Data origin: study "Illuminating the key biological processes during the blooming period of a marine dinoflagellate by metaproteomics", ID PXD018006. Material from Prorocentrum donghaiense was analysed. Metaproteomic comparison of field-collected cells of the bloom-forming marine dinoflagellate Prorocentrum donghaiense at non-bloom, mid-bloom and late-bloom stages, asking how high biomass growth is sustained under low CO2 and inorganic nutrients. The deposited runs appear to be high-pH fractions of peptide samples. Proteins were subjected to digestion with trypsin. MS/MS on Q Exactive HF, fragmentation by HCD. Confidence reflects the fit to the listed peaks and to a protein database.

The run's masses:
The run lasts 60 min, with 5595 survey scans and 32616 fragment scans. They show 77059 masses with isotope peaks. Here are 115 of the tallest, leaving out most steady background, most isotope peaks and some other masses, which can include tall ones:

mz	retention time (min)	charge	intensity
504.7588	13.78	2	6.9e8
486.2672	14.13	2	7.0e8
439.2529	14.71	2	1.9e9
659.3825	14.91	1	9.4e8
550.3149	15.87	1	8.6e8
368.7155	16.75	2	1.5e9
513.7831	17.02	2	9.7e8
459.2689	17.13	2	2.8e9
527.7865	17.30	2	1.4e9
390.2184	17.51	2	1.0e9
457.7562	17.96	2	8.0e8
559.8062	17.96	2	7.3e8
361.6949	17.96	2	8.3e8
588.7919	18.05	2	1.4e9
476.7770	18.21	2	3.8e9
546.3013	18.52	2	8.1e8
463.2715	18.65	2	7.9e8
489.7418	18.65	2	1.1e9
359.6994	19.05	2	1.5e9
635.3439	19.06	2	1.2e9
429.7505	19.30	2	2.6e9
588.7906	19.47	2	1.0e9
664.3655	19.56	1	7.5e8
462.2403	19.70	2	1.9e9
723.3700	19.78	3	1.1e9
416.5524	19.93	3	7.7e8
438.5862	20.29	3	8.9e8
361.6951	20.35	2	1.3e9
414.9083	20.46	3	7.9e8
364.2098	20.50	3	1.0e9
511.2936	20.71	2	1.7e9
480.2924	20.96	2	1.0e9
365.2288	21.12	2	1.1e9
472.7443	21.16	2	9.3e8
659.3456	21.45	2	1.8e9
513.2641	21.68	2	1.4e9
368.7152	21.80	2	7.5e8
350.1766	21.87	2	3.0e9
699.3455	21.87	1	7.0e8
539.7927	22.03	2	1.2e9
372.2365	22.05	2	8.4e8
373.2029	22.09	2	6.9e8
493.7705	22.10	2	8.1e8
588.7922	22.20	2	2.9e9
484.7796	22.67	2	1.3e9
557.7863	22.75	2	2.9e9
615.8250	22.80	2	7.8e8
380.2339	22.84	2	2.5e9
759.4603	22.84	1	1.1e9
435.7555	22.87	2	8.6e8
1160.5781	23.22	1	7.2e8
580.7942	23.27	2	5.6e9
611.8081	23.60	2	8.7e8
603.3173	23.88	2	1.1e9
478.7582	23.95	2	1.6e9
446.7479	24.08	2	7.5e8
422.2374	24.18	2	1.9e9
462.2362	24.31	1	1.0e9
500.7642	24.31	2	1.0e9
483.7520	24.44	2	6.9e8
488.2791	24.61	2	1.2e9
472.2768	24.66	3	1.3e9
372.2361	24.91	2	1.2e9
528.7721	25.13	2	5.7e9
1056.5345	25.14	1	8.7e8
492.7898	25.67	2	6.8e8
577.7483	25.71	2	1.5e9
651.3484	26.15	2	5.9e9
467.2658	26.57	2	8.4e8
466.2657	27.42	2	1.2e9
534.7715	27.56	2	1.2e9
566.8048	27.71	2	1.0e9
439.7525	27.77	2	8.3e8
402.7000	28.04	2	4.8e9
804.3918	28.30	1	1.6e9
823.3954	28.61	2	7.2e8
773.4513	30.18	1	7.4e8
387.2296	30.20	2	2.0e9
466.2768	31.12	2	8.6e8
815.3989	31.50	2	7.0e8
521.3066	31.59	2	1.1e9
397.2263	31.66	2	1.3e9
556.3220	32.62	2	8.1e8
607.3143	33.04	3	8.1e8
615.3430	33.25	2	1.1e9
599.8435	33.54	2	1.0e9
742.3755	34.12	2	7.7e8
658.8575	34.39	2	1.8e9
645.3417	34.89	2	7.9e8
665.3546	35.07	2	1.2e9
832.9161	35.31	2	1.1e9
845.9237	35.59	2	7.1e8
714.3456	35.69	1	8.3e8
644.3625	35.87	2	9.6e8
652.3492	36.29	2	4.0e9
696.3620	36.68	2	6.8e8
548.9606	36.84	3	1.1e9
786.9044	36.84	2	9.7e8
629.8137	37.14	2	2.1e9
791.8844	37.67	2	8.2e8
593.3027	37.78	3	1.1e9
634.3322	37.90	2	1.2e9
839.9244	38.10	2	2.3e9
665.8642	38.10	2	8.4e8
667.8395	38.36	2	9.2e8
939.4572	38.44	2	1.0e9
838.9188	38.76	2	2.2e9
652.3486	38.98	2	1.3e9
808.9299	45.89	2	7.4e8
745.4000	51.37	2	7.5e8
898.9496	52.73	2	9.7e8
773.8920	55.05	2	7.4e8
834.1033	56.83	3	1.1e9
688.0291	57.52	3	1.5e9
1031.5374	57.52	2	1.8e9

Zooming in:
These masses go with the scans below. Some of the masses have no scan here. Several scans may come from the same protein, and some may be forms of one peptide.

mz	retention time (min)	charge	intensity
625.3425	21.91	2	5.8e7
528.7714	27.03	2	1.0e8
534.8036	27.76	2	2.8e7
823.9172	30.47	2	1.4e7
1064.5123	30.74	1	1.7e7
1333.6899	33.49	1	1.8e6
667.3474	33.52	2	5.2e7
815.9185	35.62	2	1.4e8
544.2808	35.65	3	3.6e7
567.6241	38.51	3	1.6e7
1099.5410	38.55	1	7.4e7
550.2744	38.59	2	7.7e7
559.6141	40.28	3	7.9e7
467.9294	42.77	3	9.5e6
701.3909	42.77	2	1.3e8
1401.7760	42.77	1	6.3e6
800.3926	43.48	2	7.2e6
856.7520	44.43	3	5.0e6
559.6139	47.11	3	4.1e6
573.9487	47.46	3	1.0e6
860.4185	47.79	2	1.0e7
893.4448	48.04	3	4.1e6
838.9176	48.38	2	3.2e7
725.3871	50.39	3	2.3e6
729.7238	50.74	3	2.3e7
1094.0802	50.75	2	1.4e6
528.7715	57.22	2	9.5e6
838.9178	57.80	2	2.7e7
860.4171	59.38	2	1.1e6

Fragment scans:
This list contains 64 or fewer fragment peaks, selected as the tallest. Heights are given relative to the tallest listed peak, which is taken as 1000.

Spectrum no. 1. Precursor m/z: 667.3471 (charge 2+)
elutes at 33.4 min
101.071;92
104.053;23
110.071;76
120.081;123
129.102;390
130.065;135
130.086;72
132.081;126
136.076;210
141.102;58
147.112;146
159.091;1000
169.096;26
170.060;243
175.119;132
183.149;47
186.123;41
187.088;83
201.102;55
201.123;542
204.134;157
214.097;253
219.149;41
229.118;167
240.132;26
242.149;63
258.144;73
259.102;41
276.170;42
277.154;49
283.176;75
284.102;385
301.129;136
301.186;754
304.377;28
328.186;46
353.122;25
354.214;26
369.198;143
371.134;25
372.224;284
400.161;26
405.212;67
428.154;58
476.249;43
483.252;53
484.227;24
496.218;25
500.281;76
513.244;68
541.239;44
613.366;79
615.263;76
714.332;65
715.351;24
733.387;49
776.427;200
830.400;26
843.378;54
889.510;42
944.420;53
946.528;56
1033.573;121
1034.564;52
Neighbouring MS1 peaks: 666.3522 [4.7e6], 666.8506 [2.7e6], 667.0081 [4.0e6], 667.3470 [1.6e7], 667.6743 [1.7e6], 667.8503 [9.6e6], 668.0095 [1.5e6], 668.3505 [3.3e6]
Fragment annotation: y1 at 147.112, y2 at 204.134, y3 at 301.186, y4 at 372.224, y5 at 500.281, y6 at 613.366, y7 at 776.427, y8 at 889.510, y9 at 946.528, y10 at 1033.573, b2 at 301.129, y1-18 at 129.102, y1-17 at 130.086, y2-18 at 186.123, y3-18 at 283.176, y4-18 at 354.214, y5-17 at 483.252, b2-17 at 284.102, b3-17 at 371.134, b4-17 at 428.154, b5-17 at 541.239, int(AP-28) at 141.102, int(AP) at 169.096, int(SGI-18) at 240.132, int(LQ) at 242.149, int(SGI) at 258.144, int(NSG) at 259.102, int(IY) at 277.154, int(YLQ) at 405.212, int(YLQA) at 476.249, Q immonium at 101.071, Y immonium at 136.076, W immonium at 159.091
Candidate: WNSGIYLQAPGK, very high, 99%
Protein: Peridinin-chlorophyll a-binding protein (PCP, A0A2U8YM09, Prorocentrum donghaiense)

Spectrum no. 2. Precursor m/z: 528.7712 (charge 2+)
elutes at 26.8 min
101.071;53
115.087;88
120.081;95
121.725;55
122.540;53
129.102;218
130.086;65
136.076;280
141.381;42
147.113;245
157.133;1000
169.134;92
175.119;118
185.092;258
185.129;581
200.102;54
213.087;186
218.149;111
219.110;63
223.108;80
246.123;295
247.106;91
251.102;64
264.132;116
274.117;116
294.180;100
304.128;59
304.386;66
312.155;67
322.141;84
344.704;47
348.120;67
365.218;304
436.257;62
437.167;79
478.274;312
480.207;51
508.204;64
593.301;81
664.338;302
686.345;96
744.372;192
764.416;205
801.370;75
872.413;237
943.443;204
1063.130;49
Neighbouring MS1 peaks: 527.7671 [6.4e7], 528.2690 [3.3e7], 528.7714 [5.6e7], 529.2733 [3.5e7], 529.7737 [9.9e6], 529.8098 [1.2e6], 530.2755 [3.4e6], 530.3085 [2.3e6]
Fragment annotation: y1 at 147.113, y2 at 218.149, y3 at 365.218, y4 at 436.257, y6 at 686.345, y7 at 801.370, y8 at 872.413, y9 at 943.443, b2 at 185.129, y1-18 at 129.102, y1-17 at 130.086, a2 at 157.133, int(AF) at 219.110, int(SY-28) at 223.108, int(SY) at 251.102, int(SYA-18) at 304.128, int(SYA) at 322.141, int(ADSY) at 437.167, F immonium at 120.081, Y immonium at 136.076
Candidate: LAADSYAFAK, very high, 99%
Protein: Peridinin-chlorophyll a-binding protein (PCP, A0A2U8YM09, Prorocentrum donghaiense)

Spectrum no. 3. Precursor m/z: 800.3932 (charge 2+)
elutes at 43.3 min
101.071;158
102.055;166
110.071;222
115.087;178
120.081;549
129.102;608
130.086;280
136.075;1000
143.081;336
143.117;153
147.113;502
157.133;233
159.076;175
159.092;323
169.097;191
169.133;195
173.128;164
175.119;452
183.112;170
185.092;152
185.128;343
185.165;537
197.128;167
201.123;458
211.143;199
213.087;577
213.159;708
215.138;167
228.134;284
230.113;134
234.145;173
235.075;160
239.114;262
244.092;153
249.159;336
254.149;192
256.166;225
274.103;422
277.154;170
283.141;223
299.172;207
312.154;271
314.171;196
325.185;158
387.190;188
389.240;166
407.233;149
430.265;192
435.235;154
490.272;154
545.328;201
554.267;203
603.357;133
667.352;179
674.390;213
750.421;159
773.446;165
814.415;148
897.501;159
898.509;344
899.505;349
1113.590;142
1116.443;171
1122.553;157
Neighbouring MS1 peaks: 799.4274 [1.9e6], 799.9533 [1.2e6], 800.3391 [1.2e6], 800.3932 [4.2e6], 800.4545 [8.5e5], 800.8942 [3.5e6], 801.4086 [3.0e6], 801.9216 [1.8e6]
Fragment annotation: y1 at 147.113, y3 at 407.233, y4 at 554.267, y5 at 667.352, y6 at 814.415, b2 at 143.081, b3 at 256.166, y1-18 at 129.102, y1-17 at 130.086, y4-64 at 490.272, y6-64 at 750.421, y9-64 at 1122.553, b4-18 at 325.185, a2 at 115.087, Q immonium at 101.071, E immonium at 102.055, F immonium at 120.081
Candidate: AALSADEQFLM(ox)M(ox)LK, very high, 99%
Protein: Uncharacterized protein (PCOR1329_LOCUS7993, A0ABN9Q5C0, Prorocentrum cordatum)

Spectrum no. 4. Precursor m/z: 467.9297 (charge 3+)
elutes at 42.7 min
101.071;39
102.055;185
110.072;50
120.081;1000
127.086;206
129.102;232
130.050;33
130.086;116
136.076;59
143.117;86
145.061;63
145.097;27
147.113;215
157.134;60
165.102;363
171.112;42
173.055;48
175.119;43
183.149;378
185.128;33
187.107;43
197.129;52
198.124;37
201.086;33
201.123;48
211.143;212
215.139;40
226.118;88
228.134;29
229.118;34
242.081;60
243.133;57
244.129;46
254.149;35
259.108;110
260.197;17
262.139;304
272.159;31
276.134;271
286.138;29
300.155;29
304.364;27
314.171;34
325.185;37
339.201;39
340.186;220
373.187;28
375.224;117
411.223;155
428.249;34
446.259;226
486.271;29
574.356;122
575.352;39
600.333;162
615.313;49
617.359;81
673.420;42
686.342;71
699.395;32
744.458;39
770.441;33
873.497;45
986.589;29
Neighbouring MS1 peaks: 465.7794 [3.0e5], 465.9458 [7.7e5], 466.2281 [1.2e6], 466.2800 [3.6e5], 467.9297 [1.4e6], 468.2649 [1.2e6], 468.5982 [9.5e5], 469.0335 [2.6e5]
Fragment annotation: y1 at 147.113, y2 at 262.139, y3 at 375.224, y4 at 446.259, y5 at 617.359, b2 at 276.134, b3 at 373.187, b4 at 486.271, b5 at 615.313, y1-18 at 129.102, y1-17 at 130.086, y2-18 at 244.129, y4-18 at 428.249, y5-17 at 600.333, y6-17 at 699.395, y7-17 at 770.441, b2-17 at 259.108, int(AV-28) at 143.117, int(AI-28) at 157.134, int(AV) at 171.112, int(PL-28) at 183.149, int(AI) at 185.128, int(QP-28) at 198.124, int(EA) at 201.086, int(ID-28) at 201.123, int(PL) at 211.143, int(LE-28) at 215.139, int(QP) at 226.118, int(ID) at 229.118, int(LE) at 243.133, int(EAV) at 300.155, int(LEA) at 314.171, int(QPL) at 339.201, int(PLE) at 340.186, int(PLEA) at 411.223, Q immonium at 101.071, E immonium at 102.055, F immonium at 120.081
Candidate: FQPLEAVK(carb)AIDK, high, 90%
Protein: Peridinin-chlorophyll a-binding protein (PCP, A0A2U8YM09, Prorocentrum donghaiense)

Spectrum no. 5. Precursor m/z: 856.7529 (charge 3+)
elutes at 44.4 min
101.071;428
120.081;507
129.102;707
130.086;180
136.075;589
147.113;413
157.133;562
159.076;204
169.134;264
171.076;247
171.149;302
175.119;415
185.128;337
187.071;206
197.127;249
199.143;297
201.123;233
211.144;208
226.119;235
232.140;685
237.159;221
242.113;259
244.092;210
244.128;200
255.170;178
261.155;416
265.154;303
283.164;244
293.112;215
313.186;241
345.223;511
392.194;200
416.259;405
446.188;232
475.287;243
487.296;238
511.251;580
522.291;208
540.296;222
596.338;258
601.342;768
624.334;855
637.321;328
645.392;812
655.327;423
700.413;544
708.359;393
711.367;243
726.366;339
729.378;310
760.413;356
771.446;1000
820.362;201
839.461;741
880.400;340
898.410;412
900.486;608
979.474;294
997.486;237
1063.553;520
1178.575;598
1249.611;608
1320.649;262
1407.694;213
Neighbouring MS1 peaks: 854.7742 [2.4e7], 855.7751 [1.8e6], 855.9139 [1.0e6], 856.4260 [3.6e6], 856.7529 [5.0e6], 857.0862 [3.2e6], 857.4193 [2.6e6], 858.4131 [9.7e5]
Fragment annotation: y1 at 175.119, y2 at 232.140, y3 at 345.223, y4 at 416.259, y5 at 487.296, y6 at 601.342, y7 at 700.413, y8 at 771.446, y9 at 900.486, y10 at 1063.553, y11 at 1178.575, y12 at 1249.611, y13 at 1320.649, y14 at 1407.694, b6-18 at 511.251, int(AALG) at 313.186, Y immonium at 136.075
Candidate: EAIGSASTSRVTSAADYEAVNAALGR selected as M+1, high, 90%
Protein: a variant or close relative of Peridinin-chlorophyll a-binding protein (PCP, A0A2U8YM09, Prorocentrum donghaiense)

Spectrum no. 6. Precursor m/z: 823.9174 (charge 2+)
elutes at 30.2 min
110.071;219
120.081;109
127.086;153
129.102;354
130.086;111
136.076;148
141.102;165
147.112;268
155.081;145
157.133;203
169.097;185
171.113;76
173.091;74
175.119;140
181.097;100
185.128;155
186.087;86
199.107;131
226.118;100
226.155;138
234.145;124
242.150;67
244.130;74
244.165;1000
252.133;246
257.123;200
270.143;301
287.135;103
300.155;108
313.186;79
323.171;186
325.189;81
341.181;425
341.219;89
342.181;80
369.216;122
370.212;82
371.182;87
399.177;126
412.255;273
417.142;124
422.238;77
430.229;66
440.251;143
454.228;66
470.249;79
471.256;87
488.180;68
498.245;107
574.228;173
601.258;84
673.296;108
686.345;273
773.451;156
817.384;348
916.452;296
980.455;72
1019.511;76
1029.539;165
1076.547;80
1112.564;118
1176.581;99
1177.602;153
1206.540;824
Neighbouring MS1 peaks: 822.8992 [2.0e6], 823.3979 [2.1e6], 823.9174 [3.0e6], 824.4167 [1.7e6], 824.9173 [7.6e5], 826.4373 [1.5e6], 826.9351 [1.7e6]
Fragment annotation: none
Candidate: no confident match

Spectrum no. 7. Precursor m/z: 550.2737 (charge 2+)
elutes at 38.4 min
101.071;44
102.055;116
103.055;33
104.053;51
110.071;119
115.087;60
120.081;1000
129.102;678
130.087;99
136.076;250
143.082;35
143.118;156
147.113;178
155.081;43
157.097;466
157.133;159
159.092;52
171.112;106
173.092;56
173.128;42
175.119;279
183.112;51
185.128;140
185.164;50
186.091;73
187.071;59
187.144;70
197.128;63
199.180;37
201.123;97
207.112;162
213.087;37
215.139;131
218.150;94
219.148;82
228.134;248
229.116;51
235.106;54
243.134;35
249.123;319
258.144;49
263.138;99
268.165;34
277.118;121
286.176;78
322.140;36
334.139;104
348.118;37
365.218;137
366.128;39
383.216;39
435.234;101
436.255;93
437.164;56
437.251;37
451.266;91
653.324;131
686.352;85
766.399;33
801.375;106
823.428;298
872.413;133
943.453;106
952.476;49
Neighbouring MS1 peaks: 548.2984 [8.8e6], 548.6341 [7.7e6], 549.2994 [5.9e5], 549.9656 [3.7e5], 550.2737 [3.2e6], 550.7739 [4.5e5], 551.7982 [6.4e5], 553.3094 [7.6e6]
Relative to scan 2, this peptide measures about 43.00 Da heavier. Recurring here: that scan's y1, y2, y3, y4, y6, y7, y8 and y9. Moved by the same mass: that scan's b2 to 228.134.
Fragment annotation: y1 at 147.113, y2 at 218.150, y3 at 365.218, y4 at 436.255, y6 at 686.352, y7 at 801.375, y8 at 872.413, y9 at 943.453, b1 at 157.097, b2 at 228.134, y1-17 at 130.087, y2-17 at 201.123, a1 at 129.102, int(AA-28) at 115.087, int(AA) at 143.082, int(AD) at 187.071, int(YA-28) at 207.112, int(YA) at 235.106, int(SYA) at 322.140, int(DSY-18) at 348.118, int(DSY) at 366.128, int(ADSY) at 437.164, F immonium at 120.081, Y immonium at 136.076
Candidate: (carb)-LAADSYAFAK, high, 90%
Protein: Peridinin-chlorophyll a-binding protein (PCP, A0A2U8YM09, Prorocentrum donghaiense)

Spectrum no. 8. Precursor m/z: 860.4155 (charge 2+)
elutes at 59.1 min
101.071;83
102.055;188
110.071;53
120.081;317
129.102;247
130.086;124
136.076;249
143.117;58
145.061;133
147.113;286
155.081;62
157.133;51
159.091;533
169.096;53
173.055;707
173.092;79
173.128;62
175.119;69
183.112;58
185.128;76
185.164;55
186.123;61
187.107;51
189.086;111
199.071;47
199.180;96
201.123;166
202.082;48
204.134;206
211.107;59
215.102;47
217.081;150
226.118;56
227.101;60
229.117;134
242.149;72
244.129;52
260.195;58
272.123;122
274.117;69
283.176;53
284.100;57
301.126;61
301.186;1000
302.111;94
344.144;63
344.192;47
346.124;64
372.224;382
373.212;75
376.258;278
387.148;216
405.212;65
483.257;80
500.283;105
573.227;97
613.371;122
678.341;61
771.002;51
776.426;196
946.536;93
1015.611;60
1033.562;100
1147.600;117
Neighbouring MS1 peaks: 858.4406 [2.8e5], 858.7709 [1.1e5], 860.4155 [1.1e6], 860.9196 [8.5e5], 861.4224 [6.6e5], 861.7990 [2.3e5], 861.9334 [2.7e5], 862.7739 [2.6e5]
Against scan 1, the neutral mass is about 386.14 Da heavier. Recurring here: that scan's y2, y3, y4, y5, y6, y7, y9 and y10.
Fragment annotation: y1 at 147.113, y2 at 204.134, y3 at 301.186, y4 at 372.224, y5 at 500.283, y6 at 613.371, y7 at 776.426, y9 at 946.536, y10 at 1033.562, y11 at 1147.600, b1 at 173.055, b2 at 272.123, b3 at 387.148, b4 at 573.227, y1-18 at 129.102, y1-17 at 130.086, y2-18 at 186.123, y2-17 at 187.107, y3-18 at 283.176, y5-17 at 483.257, a1 at 145.061, a2 at 244.129, int(PG) at 155.081, int(AP) at 169.096, int(NS) at 202.082, int(VD) at 215.102, int(APG) at 226.118, int(LQ) at 242.149, int(DW-28) at 274.117, int(DW) at 302.111, int(YLQ) at 405.212, Q immonium at 101.071, E immonium at 102.055, Y immonium at 136.076, W immonium at 159.091
Candidate: (carb)-EVDWNSGIYLQAPGK, high, 90%
Protein: Peridinin-chlorophyll a-binding protein (PCP, A0A2U8YM09, Prorocentrum donghaiense)

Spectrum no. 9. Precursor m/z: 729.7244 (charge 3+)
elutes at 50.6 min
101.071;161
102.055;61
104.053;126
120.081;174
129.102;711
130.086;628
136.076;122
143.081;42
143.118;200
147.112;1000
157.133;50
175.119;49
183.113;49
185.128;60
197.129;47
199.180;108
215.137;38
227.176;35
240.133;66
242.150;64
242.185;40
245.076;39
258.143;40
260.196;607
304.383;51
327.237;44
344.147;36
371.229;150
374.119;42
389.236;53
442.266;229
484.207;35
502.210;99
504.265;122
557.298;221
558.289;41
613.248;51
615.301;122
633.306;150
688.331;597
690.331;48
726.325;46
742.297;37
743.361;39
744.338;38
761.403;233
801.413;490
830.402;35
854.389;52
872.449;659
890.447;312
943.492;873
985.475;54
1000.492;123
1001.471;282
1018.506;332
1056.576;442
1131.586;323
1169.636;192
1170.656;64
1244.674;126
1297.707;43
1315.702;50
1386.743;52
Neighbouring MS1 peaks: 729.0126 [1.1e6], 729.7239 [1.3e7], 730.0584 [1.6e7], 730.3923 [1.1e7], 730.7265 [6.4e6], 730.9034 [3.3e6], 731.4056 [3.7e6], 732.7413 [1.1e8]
Fragment annotation: y1 at 147.112, y2 at 260.196, y3 at 389.236, y4 at 504.265, y5 at 633.306, y6 at 761.403, y7 at 890.447, y8 at 1018.506, y9 at 1131.586, y10 at 1244.674, y11 at 1315.702, y12 at 1386.743, b3 at 327.237, b4 at 442.266, b5 at 557.298, b6 at 688.331, b7 at 801.413, b8 at 872.449, b9 at 943.492, b10 at 1056.576, b12 at 1297.707, y1-18 at 129.102, y1-17 at 130.086, y2-18 at 242.185, y3-18 at 371.229, y5-18 at 615.301, y8-18 at 1000.492, y8-17 at 1001.471, b2-17 at 197.129, int(AA) at 143.081, int(AI-28) at 157.133, int(AI) at 185.128, int(LL-28) at 199.180, int(LL) at 227.176, int(EK-18) at 240.133, int(LQ) at 242.150, int(ED) at 245.076, int(EK) at 258.143, int(EDE) at 374.119, int(EKED) at 502.210, Q immonium at 101.071, E immonium at 102.055, M immonium at 104.053
Candidate: K(me)AIDDMIAALLQEKEDEIK, moderate, 75% or KAID(me)DMIAALLQEKEDEIK, very low, 10%
Protein: Uncharacterized protein (PCOR1329_LOCUS7993, A0ABN9Q5C0, Prorocentrum cordatum)

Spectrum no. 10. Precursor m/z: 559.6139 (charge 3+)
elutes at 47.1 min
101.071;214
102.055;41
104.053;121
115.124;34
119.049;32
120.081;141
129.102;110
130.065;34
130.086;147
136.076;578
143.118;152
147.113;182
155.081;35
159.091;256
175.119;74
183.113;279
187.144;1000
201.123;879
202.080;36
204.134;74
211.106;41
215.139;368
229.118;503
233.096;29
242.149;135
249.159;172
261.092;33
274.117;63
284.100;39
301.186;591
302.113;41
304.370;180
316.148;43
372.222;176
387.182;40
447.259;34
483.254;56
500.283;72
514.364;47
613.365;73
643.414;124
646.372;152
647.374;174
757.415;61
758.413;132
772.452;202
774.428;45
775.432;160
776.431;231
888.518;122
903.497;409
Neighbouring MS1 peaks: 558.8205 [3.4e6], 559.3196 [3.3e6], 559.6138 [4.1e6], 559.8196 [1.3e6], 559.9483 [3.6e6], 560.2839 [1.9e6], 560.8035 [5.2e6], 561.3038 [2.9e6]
Compared with scan 8, the neutral mass is about 43.00 Da lighter. Shared peaks include scan 8's y1, y2, y3, y4, y5, y6 and y7.
Fragment annotation: y1 at 147.113, y2 at 204.134, y3 at 301.186, y4 at 372.222, y5 at 500.283, y6 at 613.365, y7 at 776.431, b2 at 229.118, y1-18 at 129.102, y1-17 at 130.086, y5-17 at 483.254, b2-18 at 211.106, a1 at 102.055, a2 at 201.123, a3 at 316.148, int(PG) at 155.081, int(NS) at 202.080, int(LQ) at 242.149, int(DW-28) at 274.117, int(DW) at 302.113, int(GIYL) at 447.259, Q immonium at 101.071, Y immonium at 136.076, W immonium at 159.091
Candidate: EVDWNSGIYLQAPGK, very high, 99%
Protein: Peridinin-chlorophyll a-binding protein (PCP, A0A2U8YM09, Prorocentrum donghaiense)

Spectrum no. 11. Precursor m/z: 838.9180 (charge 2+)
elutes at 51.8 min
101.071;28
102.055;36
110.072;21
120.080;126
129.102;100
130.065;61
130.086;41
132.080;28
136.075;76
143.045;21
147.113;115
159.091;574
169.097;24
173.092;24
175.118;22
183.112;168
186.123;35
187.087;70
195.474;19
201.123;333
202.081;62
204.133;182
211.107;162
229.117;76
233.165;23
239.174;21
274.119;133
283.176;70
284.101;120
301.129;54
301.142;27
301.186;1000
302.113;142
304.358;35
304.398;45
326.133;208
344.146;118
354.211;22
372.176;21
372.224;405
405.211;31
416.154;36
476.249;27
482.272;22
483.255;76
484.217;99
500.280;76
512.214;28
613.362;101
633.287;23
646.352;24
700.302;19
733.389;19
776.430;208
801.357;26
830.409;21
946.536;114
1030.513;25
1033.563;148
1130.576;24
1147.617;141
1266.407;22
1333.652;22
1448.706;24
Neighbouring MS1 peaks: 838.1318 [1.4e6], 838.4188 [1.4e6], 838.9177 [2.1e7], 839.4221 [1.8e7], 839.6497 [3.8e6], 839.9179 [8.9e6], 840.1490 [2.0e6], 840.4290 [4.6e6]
The same neutral mass as scan 10, at another charge, but 5 min later. The peaks in common include scan 10's b2, y1, y2, y3, y4, y5, y6 and y7.
Fragment annotation: y1 at 147.113, y2 at 204.133, y3 at 301.186, y4 at 372.224, y5 at 500.280, y6 at 613.362, y7 at 776.430, y9 at 946.536, y10 at 1033.563, y11 at 1147.617, y13 at 1448.706, b2 at 229.117, b3 at 344.146, y1-18 at 129.102, y1-17 at 130.086, y2-18 at 186.123, y3-18 at 283.176, y4-18 at 354.211, y5-17 at 483.255, y11-17 at 1130.576, b2-18 at 211.107, b3-18 at 326.133, b4-18 at 512.214, a1 at 102.055, a2 at 201.123, precursor-17^2 at 830.409, int(AP) at 169.097, int(NS) at 202.081, int(DW-28) at 274.119, int(WN) at 301.129, int(DW) at 302.113, int(YLQ) at 405.211, int(DWN) at 416.154, int(YLQA) at 476.249, Q immonium at 101.071, Y immonium at 136.075, W immonium at 159.091
Candidate: EVDWNSGIYLQAPGK, very high, 99%
Protein: Peridinin-chlorophyll a-binding protein (PCP, A0A2U8YM09, Prorocentrum donghaiense)

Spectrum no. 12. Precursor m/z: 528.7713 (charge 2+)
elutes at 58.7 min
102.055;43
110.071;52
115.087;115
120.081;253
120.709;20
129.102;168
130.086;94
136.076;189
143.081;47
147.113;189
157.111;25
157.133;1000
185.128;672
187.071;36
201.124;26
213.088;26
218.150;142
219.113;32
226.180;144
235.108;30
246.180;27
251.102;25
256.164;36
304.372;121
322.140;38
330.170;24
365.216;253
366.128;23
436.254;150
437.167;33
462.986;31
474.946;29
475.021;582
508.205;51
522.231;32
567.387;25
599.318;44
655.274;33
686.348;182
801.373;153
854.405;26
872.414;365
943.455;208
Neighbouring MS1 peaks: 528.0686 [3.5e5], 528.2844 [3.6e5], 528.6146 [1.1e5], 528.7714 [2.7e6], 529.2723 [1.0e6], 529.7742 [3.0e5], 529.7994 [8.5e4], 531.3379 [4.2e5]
The same precursor as scan 2, but 32 min later. Recurring here: scan 2's y1, y2, y3, y4, y6, y7, y8 and y9.
Fragment annotation: y1 at 147.113, y2 at 218.150, y3 at 365.216, y4 at 436.254, y5 at 599.318, y6 at 686.348, y7 at 801.373, y8 at 872.414, y9 at 943.455, b2 at 185.128, b3 at 256.164, y1-18 at 129.102, y1-17 at 130.086, y2-17 at 201.124, y8-18 at 854.405, a2 at 157.133, int(AA-28) at 115.087, int(AA) at 143.081, int(AD) at 187.071, int(AF) at 219.113, int(YA) at 235.108, int(SY) at 251.102, int(SYA) at 322.140, int(DSY) at 366.128, int(ADSY) at 437.167, F immonium at 120.081, Y immonium at 136.076
Candidate: LAADSYAFAK, very high, 99%
Protein: Peridinin-chlorophyll a-binding protein (PCP, A0A2U8YM09, Prorocentrum donghaiense)

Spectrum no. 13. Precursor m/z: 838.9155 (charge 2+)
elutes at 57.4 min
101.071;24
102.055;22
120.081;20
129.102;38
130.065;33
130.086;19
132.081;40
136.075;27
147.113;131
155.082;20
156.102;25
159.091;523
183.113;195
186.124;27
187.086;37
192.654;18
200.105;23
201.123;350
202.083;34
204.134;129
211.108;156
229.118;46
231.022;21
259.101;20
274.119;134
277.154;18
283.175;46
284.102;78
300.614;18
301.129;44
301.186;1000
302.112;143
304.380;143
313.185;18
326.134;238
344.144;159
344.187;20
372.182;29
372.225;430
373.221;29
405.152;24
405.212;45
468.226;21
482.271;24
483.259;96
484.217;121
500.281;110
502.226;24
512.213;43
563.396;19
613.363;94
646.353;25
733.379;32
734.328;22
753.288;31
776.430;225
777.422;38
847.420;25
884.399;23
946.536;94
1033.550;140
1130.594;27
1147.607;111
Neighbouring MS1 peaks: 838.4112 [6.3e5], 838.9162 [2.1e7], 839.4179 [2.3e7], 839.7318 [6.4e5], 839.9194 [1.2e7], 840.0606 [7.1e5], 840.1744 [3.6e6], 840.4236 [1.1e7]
Same neutral mass as scan 10, at another charge, but 10 min later. Recurring here: that scan's b2, y1, y2, y3, y4, y5, y6 and y7.
Fragment annotation: y1 at 147.113, y2 at 204.134, y3 at 301.186, y4 at 372.225, y5 at 500.281, y6 at 613.363, y7 at 776.430, y9 at 946.536, y11 at 1147.607, b2 at 229.118, b3 at 344.144, y1-18 at 129.102, y1-17 at 130.086, y2-18 at 186.124, y3-18 at 283.175, y5-17 at 483.259, y11-17 at 1130.594, b2-18 at 211.108, b3-18 at 326.134, b4-18 at 512.213, a1 at 102.055, a2 at 201.123, int(PG) at 155.082, int(QA) at 200.105, int(NS) at 202.083, int(NSG) at 259.101, int(DW-28) at 274.119, int(IY) at 277.154, int(WN) at 301.129, int(DW) at 302.112, int(LQA) at 313.185, int(YLQ) at 405.212, Q immonium at 101.071, Y immonium at 136.075, W immonium at 159.091
Candidate: EVDWNSGIYLQAPGK, very high, 99%
Protein: Peridinin-chlorophyll a-binding protein (PCP, A0A2U8YM09, Prorocentrum donghaiense)

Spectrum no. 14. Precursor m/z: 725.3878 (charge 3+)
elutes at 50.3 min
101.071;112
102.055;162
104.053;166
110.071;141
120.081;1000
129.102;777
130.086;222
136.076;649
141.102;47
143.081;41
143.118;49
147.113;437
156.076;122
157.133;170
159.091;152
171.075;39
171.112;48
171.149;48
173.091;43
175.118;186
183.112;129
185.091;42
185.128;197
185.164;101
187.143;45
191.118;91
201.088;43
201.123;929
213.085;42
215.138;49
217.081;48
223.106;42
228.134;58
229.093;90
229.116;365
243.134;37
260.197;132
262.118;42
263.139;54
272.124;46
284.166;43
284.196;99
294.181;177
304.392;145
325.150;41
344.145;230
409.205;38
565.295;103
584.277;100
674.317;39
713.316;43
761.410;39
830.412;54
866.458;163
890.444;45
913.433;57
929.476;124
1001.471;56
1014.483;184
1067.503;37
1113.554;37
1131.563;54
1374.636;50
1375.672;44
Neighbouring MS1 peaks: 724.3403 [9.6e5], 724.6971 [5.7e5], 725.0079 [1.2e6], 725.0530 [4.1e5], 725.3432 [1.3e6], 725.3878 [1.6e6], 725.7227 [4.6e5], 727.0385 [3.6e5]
Fragment annotation: y1 at 147.113, y2 at 260.197, y6 at 761.410, y7 at 890.444, b6 at 674.317, b9 at 929.476, y1-18 at 129.102, y1-17 at 130.086, y8-17 at 1001.471, b2-17 at 183.112, b5-18^2 at 263.139, Q immonium at 101.071, E immonium at 102.055, M immonium at 104.053
Candidate: KAIDDMIAALLQEKEDEIK selected as M+1, moderate, 80%
Protein: Uncharacterized protein (PCOR1329_LOCUS7993, A0ABN9Q5C0, Prorocentrum cordatum), if the peptide is right

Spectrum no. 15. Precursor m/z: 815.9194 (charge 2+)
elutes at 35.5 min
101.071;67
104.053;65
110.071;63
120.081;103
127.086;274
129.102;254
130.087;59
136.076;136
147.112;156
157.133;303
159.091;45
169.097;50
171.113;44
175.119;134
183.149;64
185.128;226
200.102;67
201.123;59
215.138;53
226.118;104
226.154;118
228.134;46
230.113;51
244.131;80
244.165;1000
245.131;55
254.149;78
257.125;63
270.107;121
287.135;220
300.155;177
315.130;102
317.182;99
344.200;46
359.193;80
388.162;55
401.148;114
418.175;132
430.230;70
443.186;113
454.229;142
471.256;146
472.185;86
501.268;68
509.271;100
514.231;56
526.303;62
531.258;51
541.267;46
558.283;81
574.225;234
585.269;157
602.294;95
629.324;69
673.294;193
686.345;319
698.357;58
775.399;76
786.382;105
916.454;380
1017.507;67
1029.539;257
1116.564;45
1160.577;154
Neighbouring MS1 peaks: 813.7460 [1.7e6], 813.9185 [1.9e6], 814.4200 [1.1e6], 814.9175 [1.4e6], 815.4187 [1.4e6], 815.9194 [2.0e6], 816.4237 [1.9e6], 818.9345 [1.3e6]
Fragment annotation: y1 at 147.112, y2 at 244.165, y3 at 359.193, y4 at 430.230, y5 at 558.283, y6 at 629.324, y7 at 686.345, y9 at 916.454, y10 at 1029.539, y11 at 1160.577, b2 at 185.128, b3 at 300.155, b4 at 471.256, b5 at 602.294, y1-18 at 129.102, y1-17 at 130.087, y2-18 at 226.154, b4-17 at 454.229, b5-17 at 585.269, b6-17 at 698.357, a2 at 157.133, int(AQ) at 200.102, int(MI) at 245.131, int(GAQ) at 257.125, int(DK(carb)) at 287.135, int(QAD) at 315.130, int(MIV) at 344.200, int(MGAQ) at 388.162, int(DK(carb)M) at 418.175, int(IDK(carb)M) at 531.258, Q immonium at 101.071, M immonium at 104.053
Candidate: AIDK(carb)MIVMGAQADPK, high, 90%
Protein: Peridinin-chlorophyll a-binding protein (PCP, A0A2U8YM09, Prorocentrum donghaiense)

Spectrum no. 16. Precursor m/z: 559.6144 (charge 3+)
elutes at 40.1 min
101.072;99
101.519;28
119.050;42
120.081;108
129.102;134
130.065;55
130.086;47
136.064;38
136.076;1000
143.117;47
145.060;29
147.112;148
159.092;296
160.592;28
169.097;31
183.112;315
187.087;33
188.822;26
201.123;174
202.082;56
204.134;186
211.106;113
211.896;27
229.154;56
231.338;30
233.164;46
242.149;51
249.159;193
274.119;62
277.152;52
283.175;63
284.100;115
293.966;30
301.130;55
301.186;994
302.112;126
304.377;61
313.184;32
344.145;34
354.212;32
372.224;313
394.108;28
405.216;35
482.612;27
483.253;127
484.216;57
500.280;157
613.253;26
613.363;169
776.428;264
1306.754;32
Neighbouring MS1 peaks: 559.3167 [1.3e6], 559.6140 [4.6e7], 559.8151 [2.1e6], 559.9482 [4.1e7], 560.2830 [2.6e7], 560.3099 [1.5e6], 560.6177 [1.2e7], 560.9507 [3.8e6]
Same neutral mass as scan 11, at another charge, but 12 min earlier. The peaks in common include that scan's b3, y1, y2, y3, y4, y5, y6 and y7.
Fragment annotation: y1 at 147.112, y2 at 204.134, y3 at 301.186, y4 at 372.224, y5 at 500.280, y6 at 613.363, y7 at 776.428, b3 at 344.145, y1-18 at 129.102, y1-17 at 130.086, y3-18 at 283.175, y4-18 at 354.212, y5-17 at 483.253, b2-18 at 211.106, a2 at 201.123, int(SG) at 145.060, int(AP) at 169.097, int(NS) at 202.082, int(LQ) at 242.149, int(IY-28) at 249.159, int(DW-28) at 274.119, int(IY) at 277.152, int(WN) at 301.130, int(DW) at 302.112, int(LQA) at 313.184, int(YLQ) at 405.216, Q immonium at 101.072, Y immonium at 136.076, W immonium at 159.092
Candidate: EVDWNSGIYLQAPGK, very high, 99%
Protein: Peridinin-chlorophyll a-binding protein (PCP, A0A2U8YM09, Prorocentrum donghaiense)

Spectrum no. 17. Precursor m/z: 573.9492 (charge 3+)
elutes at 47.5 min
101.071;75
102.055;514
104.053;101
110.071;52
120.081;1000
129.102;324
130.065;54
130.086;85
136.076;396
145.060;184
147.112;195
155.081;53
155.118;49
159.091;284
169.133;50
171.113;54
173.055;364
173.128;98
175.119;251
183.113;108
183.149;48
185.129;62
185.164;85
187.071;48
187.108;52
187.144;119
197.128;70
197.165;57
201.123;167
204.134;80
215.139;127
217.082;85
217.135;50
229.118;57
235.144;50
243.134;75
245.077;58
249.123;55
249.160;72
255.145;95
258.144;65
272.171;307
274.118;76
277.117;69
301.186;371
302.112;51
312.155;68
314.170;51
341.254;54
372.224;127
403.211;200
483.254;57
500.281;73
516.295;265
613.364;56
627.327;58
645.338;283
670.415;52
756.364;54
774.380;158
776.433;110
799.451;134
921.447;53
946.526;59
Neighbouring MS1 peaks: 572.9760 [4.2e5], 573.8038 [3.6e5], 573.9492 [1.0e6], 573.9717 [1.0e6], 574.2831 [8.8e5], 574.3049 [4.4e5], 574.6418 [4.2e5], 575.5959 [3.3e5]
The same neutral mass as scan 8, in a different charge state, but 12 min earlier. Shared peaks include scan 8's y1, y2, y3, y4, y5, y6, y7 and y9.
Fragment annotation: y1 at 147.112, y2 at 204.134, y3 at 301.186, y4 at 372.224, y5 at 500.281, y6 at 613.364, y7 at 776.433, y9 at 946.526, b1 at 173.055, y1-18 at 129.102, y1-17 at 130.086, y2-17 at 187.108, y5-17 at 483.254, a1 at 145.060, int(SGI) at 258.144, Q immonium at 101.071, E immonium at 102.055, Y immonium at 136.076, W immonium at 159.091
Candidate: (carb)-EVDWNSGIYLQAPGK, high, 85%
Protein: Peridinin-chlorophyll a-binding protein (PCP, A0A2U8YM09, Prorocentrum donghaiense)

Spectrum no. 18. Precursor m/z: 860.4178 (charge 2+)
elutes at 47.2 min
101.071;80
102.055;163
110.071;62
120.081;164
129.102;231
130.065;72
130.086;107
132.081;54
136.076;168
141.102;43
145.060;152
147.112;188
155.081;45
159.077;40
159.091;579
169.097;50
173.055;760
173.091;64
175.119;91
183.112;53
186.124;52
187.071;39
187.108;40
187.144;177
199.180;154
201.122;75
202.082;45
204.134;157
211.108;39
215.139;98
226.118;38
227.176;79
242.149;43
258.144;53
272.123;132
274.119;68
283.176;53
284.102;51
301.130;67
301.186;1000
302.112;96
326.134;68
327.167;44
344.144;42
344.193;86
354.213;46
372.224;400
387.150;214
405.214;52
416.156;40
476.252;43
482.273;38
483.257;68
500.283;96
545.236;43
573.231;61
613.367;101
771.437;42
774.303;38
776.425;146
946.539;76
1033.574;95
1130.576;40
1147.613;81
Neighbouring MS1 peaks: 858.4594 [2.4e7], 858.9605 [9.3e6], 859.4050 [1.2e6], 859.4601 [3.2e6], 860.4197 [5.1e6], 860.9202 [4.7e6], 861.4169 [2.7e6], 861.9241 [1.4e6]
The same precursor as scan 8, but 12 min earlier. Shared peaks include scan 8's y3, y4, y5, y6, y7, y9, y10 and y11.
Fragment annotation: y1 at 147.112, y2 at 204.134, y3 at 301.186, y4 at 372.224, y5 at 500.283, y6 at 613.367, y7 at 776.425, y9 at 946.539, y10 at 1033.574, y11 at 1147.613, b1 at 173.055, b2 at 272.123, b3 at 387.150, b4 at 573.231, b6 at 774.303, y1-18 at 129.102, y1-17 at 130.086, y2-18 at 186.124, y2-17 at 187.108, y3-18 at 283.176, y4-18 at 354.213, y5-17 at 483.257, y11-17 at 1130.576, a1 at 145.060, a4 at 545.236, int(AP-28) at 141.102, int(PG) at 155.081, int(AP) at 169.097, int(NS) at 202.082, int(APG) at 226.118, int(LQ) at 242.149, int(SGI) at 258.144, int(DW-28) at 274.119, int(WN) at 301.130, int(DW) at 302.112, int(YLQ) at 405.214, int(DWN) at 416.156, int(YLQA) at 476.252, Q immonium at 101.071, E immonium at 102.055, Y immonium at 136.076, W immonium at 159.091
Candidate: (carb)-EVDWNSGIYLQAPGK, high, 90%
Protein: Peridinin-chlorophyll a-binding protein (PCP, A0A2U8YM09, Prorocentrum donghaiense)

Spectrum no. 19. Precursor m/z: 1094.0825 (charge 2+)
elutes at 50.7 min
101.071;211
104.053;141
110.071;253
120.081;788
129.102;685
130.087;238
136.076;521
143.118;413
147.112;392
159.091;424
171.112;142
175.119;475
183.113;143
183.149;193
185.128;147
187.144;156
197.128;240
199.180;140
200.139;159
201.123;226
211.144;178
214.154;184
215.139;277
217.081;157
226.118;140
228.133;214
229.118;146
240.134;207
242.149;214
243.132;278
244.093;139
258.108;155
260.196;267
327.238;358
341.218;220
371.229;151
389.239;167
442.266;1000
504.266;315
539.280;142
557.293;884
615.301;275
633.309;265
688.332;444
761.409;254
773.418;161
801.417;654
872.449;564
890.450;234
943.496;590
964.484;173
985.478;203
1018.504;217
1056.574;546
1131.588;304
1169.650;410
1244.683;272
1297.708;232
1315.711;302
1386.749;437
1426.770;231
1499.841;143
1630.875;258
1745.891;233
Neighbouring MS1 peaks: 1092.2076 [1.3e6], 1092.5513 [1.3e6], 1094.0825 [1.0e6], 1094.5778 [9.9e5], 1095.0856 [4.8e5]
Fragment annotation: y1 at 147.112, y2 at 260.196, y3 at 389.239, y4 at 504.266, y5 at 633.309, y6 at 761.409, y7 at 890.450, y8 at 1018.504, y9 at 1131.588, y10 at 1244.683, y11 at 1315.711, y12 at 1386.749, y13 at 1499.841, y14 at 1630.875, y15 at 1745.891, b2 at 214.154, b3 at 327.238, b4 at 442.266, b5 at 557.293, b6 at 688.332, b7 at 801.417, b8 at 872.449, b9 at 943.496, b10 at 1056.574, b11 at 1169.650, b12 at 1297.708, b13 at 1426.770, b17^2 at 964.484, y1-18 at 129.102, y1-17 at 130.087, y3-18 at 371.229, y5-18 at 615.301, b2-17 at 197.128, b5-18 at 539.280, a7 at 773.418, int(AI) at 185.128, int(ID-28) at 201.123, int(EI-28) at 215.139, int(ID) at 229.118, int(LQ) at 242.149, int(EI) at 243.132, int(QE) at 258.108, Q immonium at 101.071, M immonium at 104.053
Candidate: K(me)AIDDMIAALLQEKEDEIK, moderate, 80% or KAID(me)DMIAALLQEKEDEIK, very low, 5%
Protein: Uncharacterized protein (PCOR1329_LOCUS7993, A0ABN9Q5C0, Prorocentrum cordatum)

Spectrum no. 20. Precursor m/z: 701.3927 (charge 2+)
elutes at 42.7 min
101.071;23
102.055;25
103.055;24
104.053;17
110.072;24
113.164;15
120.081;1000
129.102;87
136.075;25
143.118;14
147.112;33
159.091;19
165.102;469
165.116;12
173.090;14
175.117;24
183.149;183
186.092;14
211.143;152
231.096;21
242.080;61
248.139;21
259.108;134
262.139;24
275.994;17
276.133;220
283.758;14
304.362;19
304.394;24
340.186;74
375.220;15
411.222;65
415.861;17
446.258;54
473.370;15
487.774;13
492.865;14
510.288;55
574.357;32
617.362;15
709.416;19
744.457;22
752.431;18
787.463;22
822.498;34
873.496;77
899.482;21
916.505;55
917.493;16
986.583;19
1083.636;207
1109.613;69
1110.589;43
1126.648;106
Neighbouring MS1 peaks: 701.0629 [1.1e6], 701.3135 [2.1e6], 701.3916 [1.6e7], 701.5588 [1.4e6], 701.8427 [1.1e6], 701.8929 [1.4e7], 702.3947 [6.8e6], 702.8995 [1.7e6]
Same neutral mass as scan 4, at another charge and at about the same time. Recurring here: scan 4's b2, y1, y2, y3, y4 and y5.
Fragment annotation: y1 at 147.112, y2 at 262.139, y3 at 375.220, y4 at 446.258, y5 at 617.362, y7 at 787.463, y8 at 916.505, y10 at 1126.648, b2 at 276.133, y1-18 at 129.102, y8-17 at 899.482, y10-17 at 1109.613, b2-17 at 259.108, a2 at 248.139, int(PL-28) at 183.149, int(PL) at 211.143, int(PLE) at 340.186, int(PLEA) at 411.222, int(PLEAV) at 510.288, Q immonium at 101.071, E immonium at 102.055, F immonium at 120.081
Candidate: FQPLEAVK(carb)AIDK, high, 85%
Protein: Peridinin-chlorophyll a-binding protein (PCP, A0A2U8YM09, Prorocentrum donghaiense)

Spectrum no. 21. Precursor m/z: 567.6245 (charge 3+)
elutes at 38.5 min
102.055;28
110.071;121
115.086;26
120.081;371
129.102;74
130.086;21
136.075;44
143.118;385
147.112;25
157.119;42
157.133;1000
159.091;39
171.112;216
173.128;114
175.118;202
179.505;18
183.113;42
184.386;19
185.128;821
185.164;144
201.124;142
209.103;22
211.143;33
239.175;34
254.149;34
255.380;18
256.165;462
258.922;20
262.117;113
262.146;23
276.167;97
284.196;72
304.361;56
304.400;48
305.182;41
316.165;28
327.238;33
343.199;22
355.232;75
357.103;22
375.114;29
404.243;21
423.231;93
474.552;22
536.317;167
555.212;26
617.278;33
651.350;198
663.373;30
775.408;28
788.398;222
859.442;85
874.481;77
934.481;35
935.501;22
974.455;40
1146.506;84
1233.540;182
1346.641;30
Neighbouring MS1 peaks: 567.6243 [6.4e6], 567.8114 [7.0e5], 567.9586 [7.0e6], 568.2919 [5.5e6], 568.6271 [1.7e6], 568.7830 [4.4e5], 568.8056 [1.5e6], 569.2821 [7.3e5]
Fragment annotation: y1 at 175.118, y2 at 276.167, y3 at 423.231, y4 at 536.317, y5 at 651.350, y6 at 788.398, y7 at 859.442, y8 at 974.455, y10 at 1146.506, y11 at 1233.540, y11^2 at 617.278, y12 at 1346.641, b2 at 185.128, b3 at 256.165, b4 at 355.232, a2 at 157.133, a4 at 327.238, int(AV-28) at 143.118, int(AV) at 171.112, int(LS-28) at 173.128, int(LS-18) at 183.113, int(LS) at 201.124, int(AH) at 209.103, int(LAV) at 284.196, int(SGDD) at 375.114, H immonium at 110.071, F immonium at 120.081
Candidate: ALAVLSGDDAHDLFTR, very high, 99%
Protein: Uncharacterized protein (PCOR1329_LOCUS7993, A0ABN9Q5C0, Prorocentrum cordatum)

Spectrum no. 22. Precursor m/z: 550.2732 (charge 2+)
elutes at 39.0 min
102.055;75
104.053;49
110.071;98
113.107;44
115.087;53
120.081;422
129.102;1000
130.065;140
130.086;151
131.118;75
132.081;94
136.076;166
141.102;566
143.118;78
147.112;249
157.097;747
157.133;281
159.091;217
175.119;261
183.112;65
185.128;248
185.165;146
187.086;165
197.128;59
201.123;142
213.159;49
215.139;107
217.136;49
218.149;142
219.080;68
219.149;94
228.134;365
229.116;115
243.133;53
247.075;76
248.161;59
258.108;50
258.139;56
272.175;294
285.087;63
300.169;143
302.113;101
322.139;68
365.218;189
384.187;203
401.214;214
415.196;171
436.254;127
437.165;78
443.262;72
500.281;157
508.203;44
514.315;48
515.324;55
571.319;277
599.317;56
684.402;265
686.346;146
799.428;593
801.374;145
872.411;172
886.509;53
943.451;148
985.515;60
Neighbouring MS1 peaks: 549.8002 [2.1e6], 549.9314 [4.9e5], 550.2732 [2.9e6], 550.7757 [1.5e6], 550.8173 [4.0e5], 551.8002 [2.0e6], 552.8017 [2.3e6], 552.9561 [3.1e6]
Same precursor as scan 7. Shared peaks include that scan's y1, y2, y3, y4, y6, y7, y8 and y9.
Fragment annotation: y1 at 147.112, y2 at 218.149, y3 at 365.218, y4 at 436.254, y5 at 599.317, y6 at 686.346, y7 at 801.374, y8 at 872.411, y9 at 943.451, b1 at 157.097, b2 at 228.134, y1-17 at 130.086, y2-17 at 201.123, a1 at 129.102, int(AAD) at 258.108, int(SYA) at 322.139, int(ADSY) at 437.165, F immonium at 120.081, Y immonium at 136.076
Candidate: (carb)-LAADSYAFAK, high, 90%
Protein: Peridinin-chlorophyll a-binding protein (PCP, A0A2U8YM09, Prorocentrum donghaiense)

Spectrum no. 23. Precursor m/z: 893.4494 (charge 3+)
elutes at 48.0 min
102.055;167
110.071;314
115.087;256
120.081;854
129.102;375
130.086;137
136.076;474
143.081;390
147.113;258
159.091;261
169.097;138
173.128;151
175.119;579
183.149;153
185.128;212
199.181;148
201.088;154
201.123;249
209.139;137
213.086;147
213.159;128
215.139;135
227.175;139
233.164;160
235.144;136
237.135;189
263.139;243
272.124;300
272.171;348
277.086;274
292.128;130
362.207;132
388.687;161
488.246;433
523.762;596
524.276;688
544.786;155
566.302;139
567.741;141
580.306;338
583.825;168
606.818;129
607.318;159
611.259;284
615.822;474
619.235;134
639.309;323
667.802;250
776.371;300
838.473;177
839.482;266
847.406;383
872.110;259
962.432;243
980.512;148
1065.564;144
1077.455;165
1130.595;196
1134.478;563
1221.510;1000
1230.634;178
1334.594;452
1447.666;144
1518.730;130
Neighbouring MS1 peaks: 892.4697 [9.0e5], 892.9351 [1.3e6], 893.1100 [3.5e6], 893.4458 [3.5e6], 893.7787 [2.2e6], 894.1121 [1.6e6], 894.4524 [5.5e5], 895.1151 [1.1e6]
Fragment annotation: none
Candidate: unknown

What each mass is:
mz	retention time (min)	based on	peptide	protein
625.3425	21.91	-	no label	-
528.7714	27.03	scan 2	LAADSYAFAK	PCP
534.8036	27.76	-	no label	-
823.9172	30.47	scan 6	no label	-
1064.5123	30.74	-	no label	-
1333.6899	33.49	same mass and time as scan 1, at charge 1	WNSGIYLQAPGK	PCP
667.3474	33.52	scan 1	WNSGIYLQAPGK	PCP
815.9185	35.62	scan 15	AIDK(carb)MIVMGAQADPK	PCP
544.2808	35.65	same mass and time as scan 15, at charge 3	AIDK(carb)MIVMGAQADPK	PCP
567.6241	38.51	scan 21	ALAVLSGDDAHDLFTR	Uncharacterized protein (A0ABN9Q5C0)
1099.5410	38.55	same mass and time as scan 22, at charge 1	(carb)-LAADSYAFAK	PCP
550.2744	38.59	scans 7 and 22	(carb)-LAADSYAFAK	PCP
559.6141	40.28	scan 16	EVDWNSGIYLQAPGK	PCP
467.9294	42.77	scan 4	FQPLEAVK(carb)AIDK	PCP
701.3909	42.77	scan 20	FQPLEAVK(carb)AIDK	PCP
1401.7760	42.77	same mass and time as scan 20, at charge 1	FQPLEAVK(carb)AIDK	PCP
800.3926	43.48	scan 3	AALSADEQFLM(ox)M(ox)LK	Uncharacterized protein (A0ABN9Q5C0)
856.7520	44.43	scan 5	EAIGSASTSRVTSAADYEAVNAALGR selected as M+1	a variant or close relative of PCP
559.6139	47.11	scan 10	EVDWNSGIYLQAPGK	PCP
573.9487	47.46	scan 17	(carb)-EVDWNSGIYLQAPGK	PCP
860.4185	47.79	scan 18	(carb)-EVDWNSGIYLQAPGK	PCP
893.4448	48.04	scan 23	no label	-
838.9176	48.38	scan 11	EVDWNSGIYLQAPGK	PCP
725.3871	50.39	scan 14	KAIDDMIAALLQEKEDEIK selected as M+1 (uncertain)	Uncharacterized protein (A0ABN9Q5C0), if the peptide is right
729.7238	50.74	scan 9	K(me)AIDDMIAALLQEKEDEIK (site uncertain)	Uncharacterized protein (A0ABN9Q5C0)
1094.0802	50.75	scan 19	K(me)AIDDMIAALLQEKEDEIK (site uncertain)	Uncharacterized protein (A0ABN9Q5C0)
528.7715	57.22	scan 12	LAADSYAFAK	PCP
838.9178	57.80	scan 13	EVDWNSGIYLQAPGK	PCP
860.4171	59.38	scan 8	(carb)-EVDWNSGIYLQAPGK	PCP

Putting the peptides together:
- Scans 1, 2, 4, 5, 7, 8, 10, 11, 12, 13, 15, 16, 17, 18, 20 and 22: 6 peptides of Peridinin-chlorophyll a-binding protein (PCP, A0A2U8YM09, Prorocentrum donghaiense) or of its close relatives.
- Scans 3, 9, 19 and 21: 3 peptides of Uncharacterized protein (PCOR1329_LOCUS7993, A0ABN9Q5C0, Prorocentrum cordatum). These scans cover residues 301-314, 341-356 and 419-437 of its 704 residues. Scan 14 may belong here too.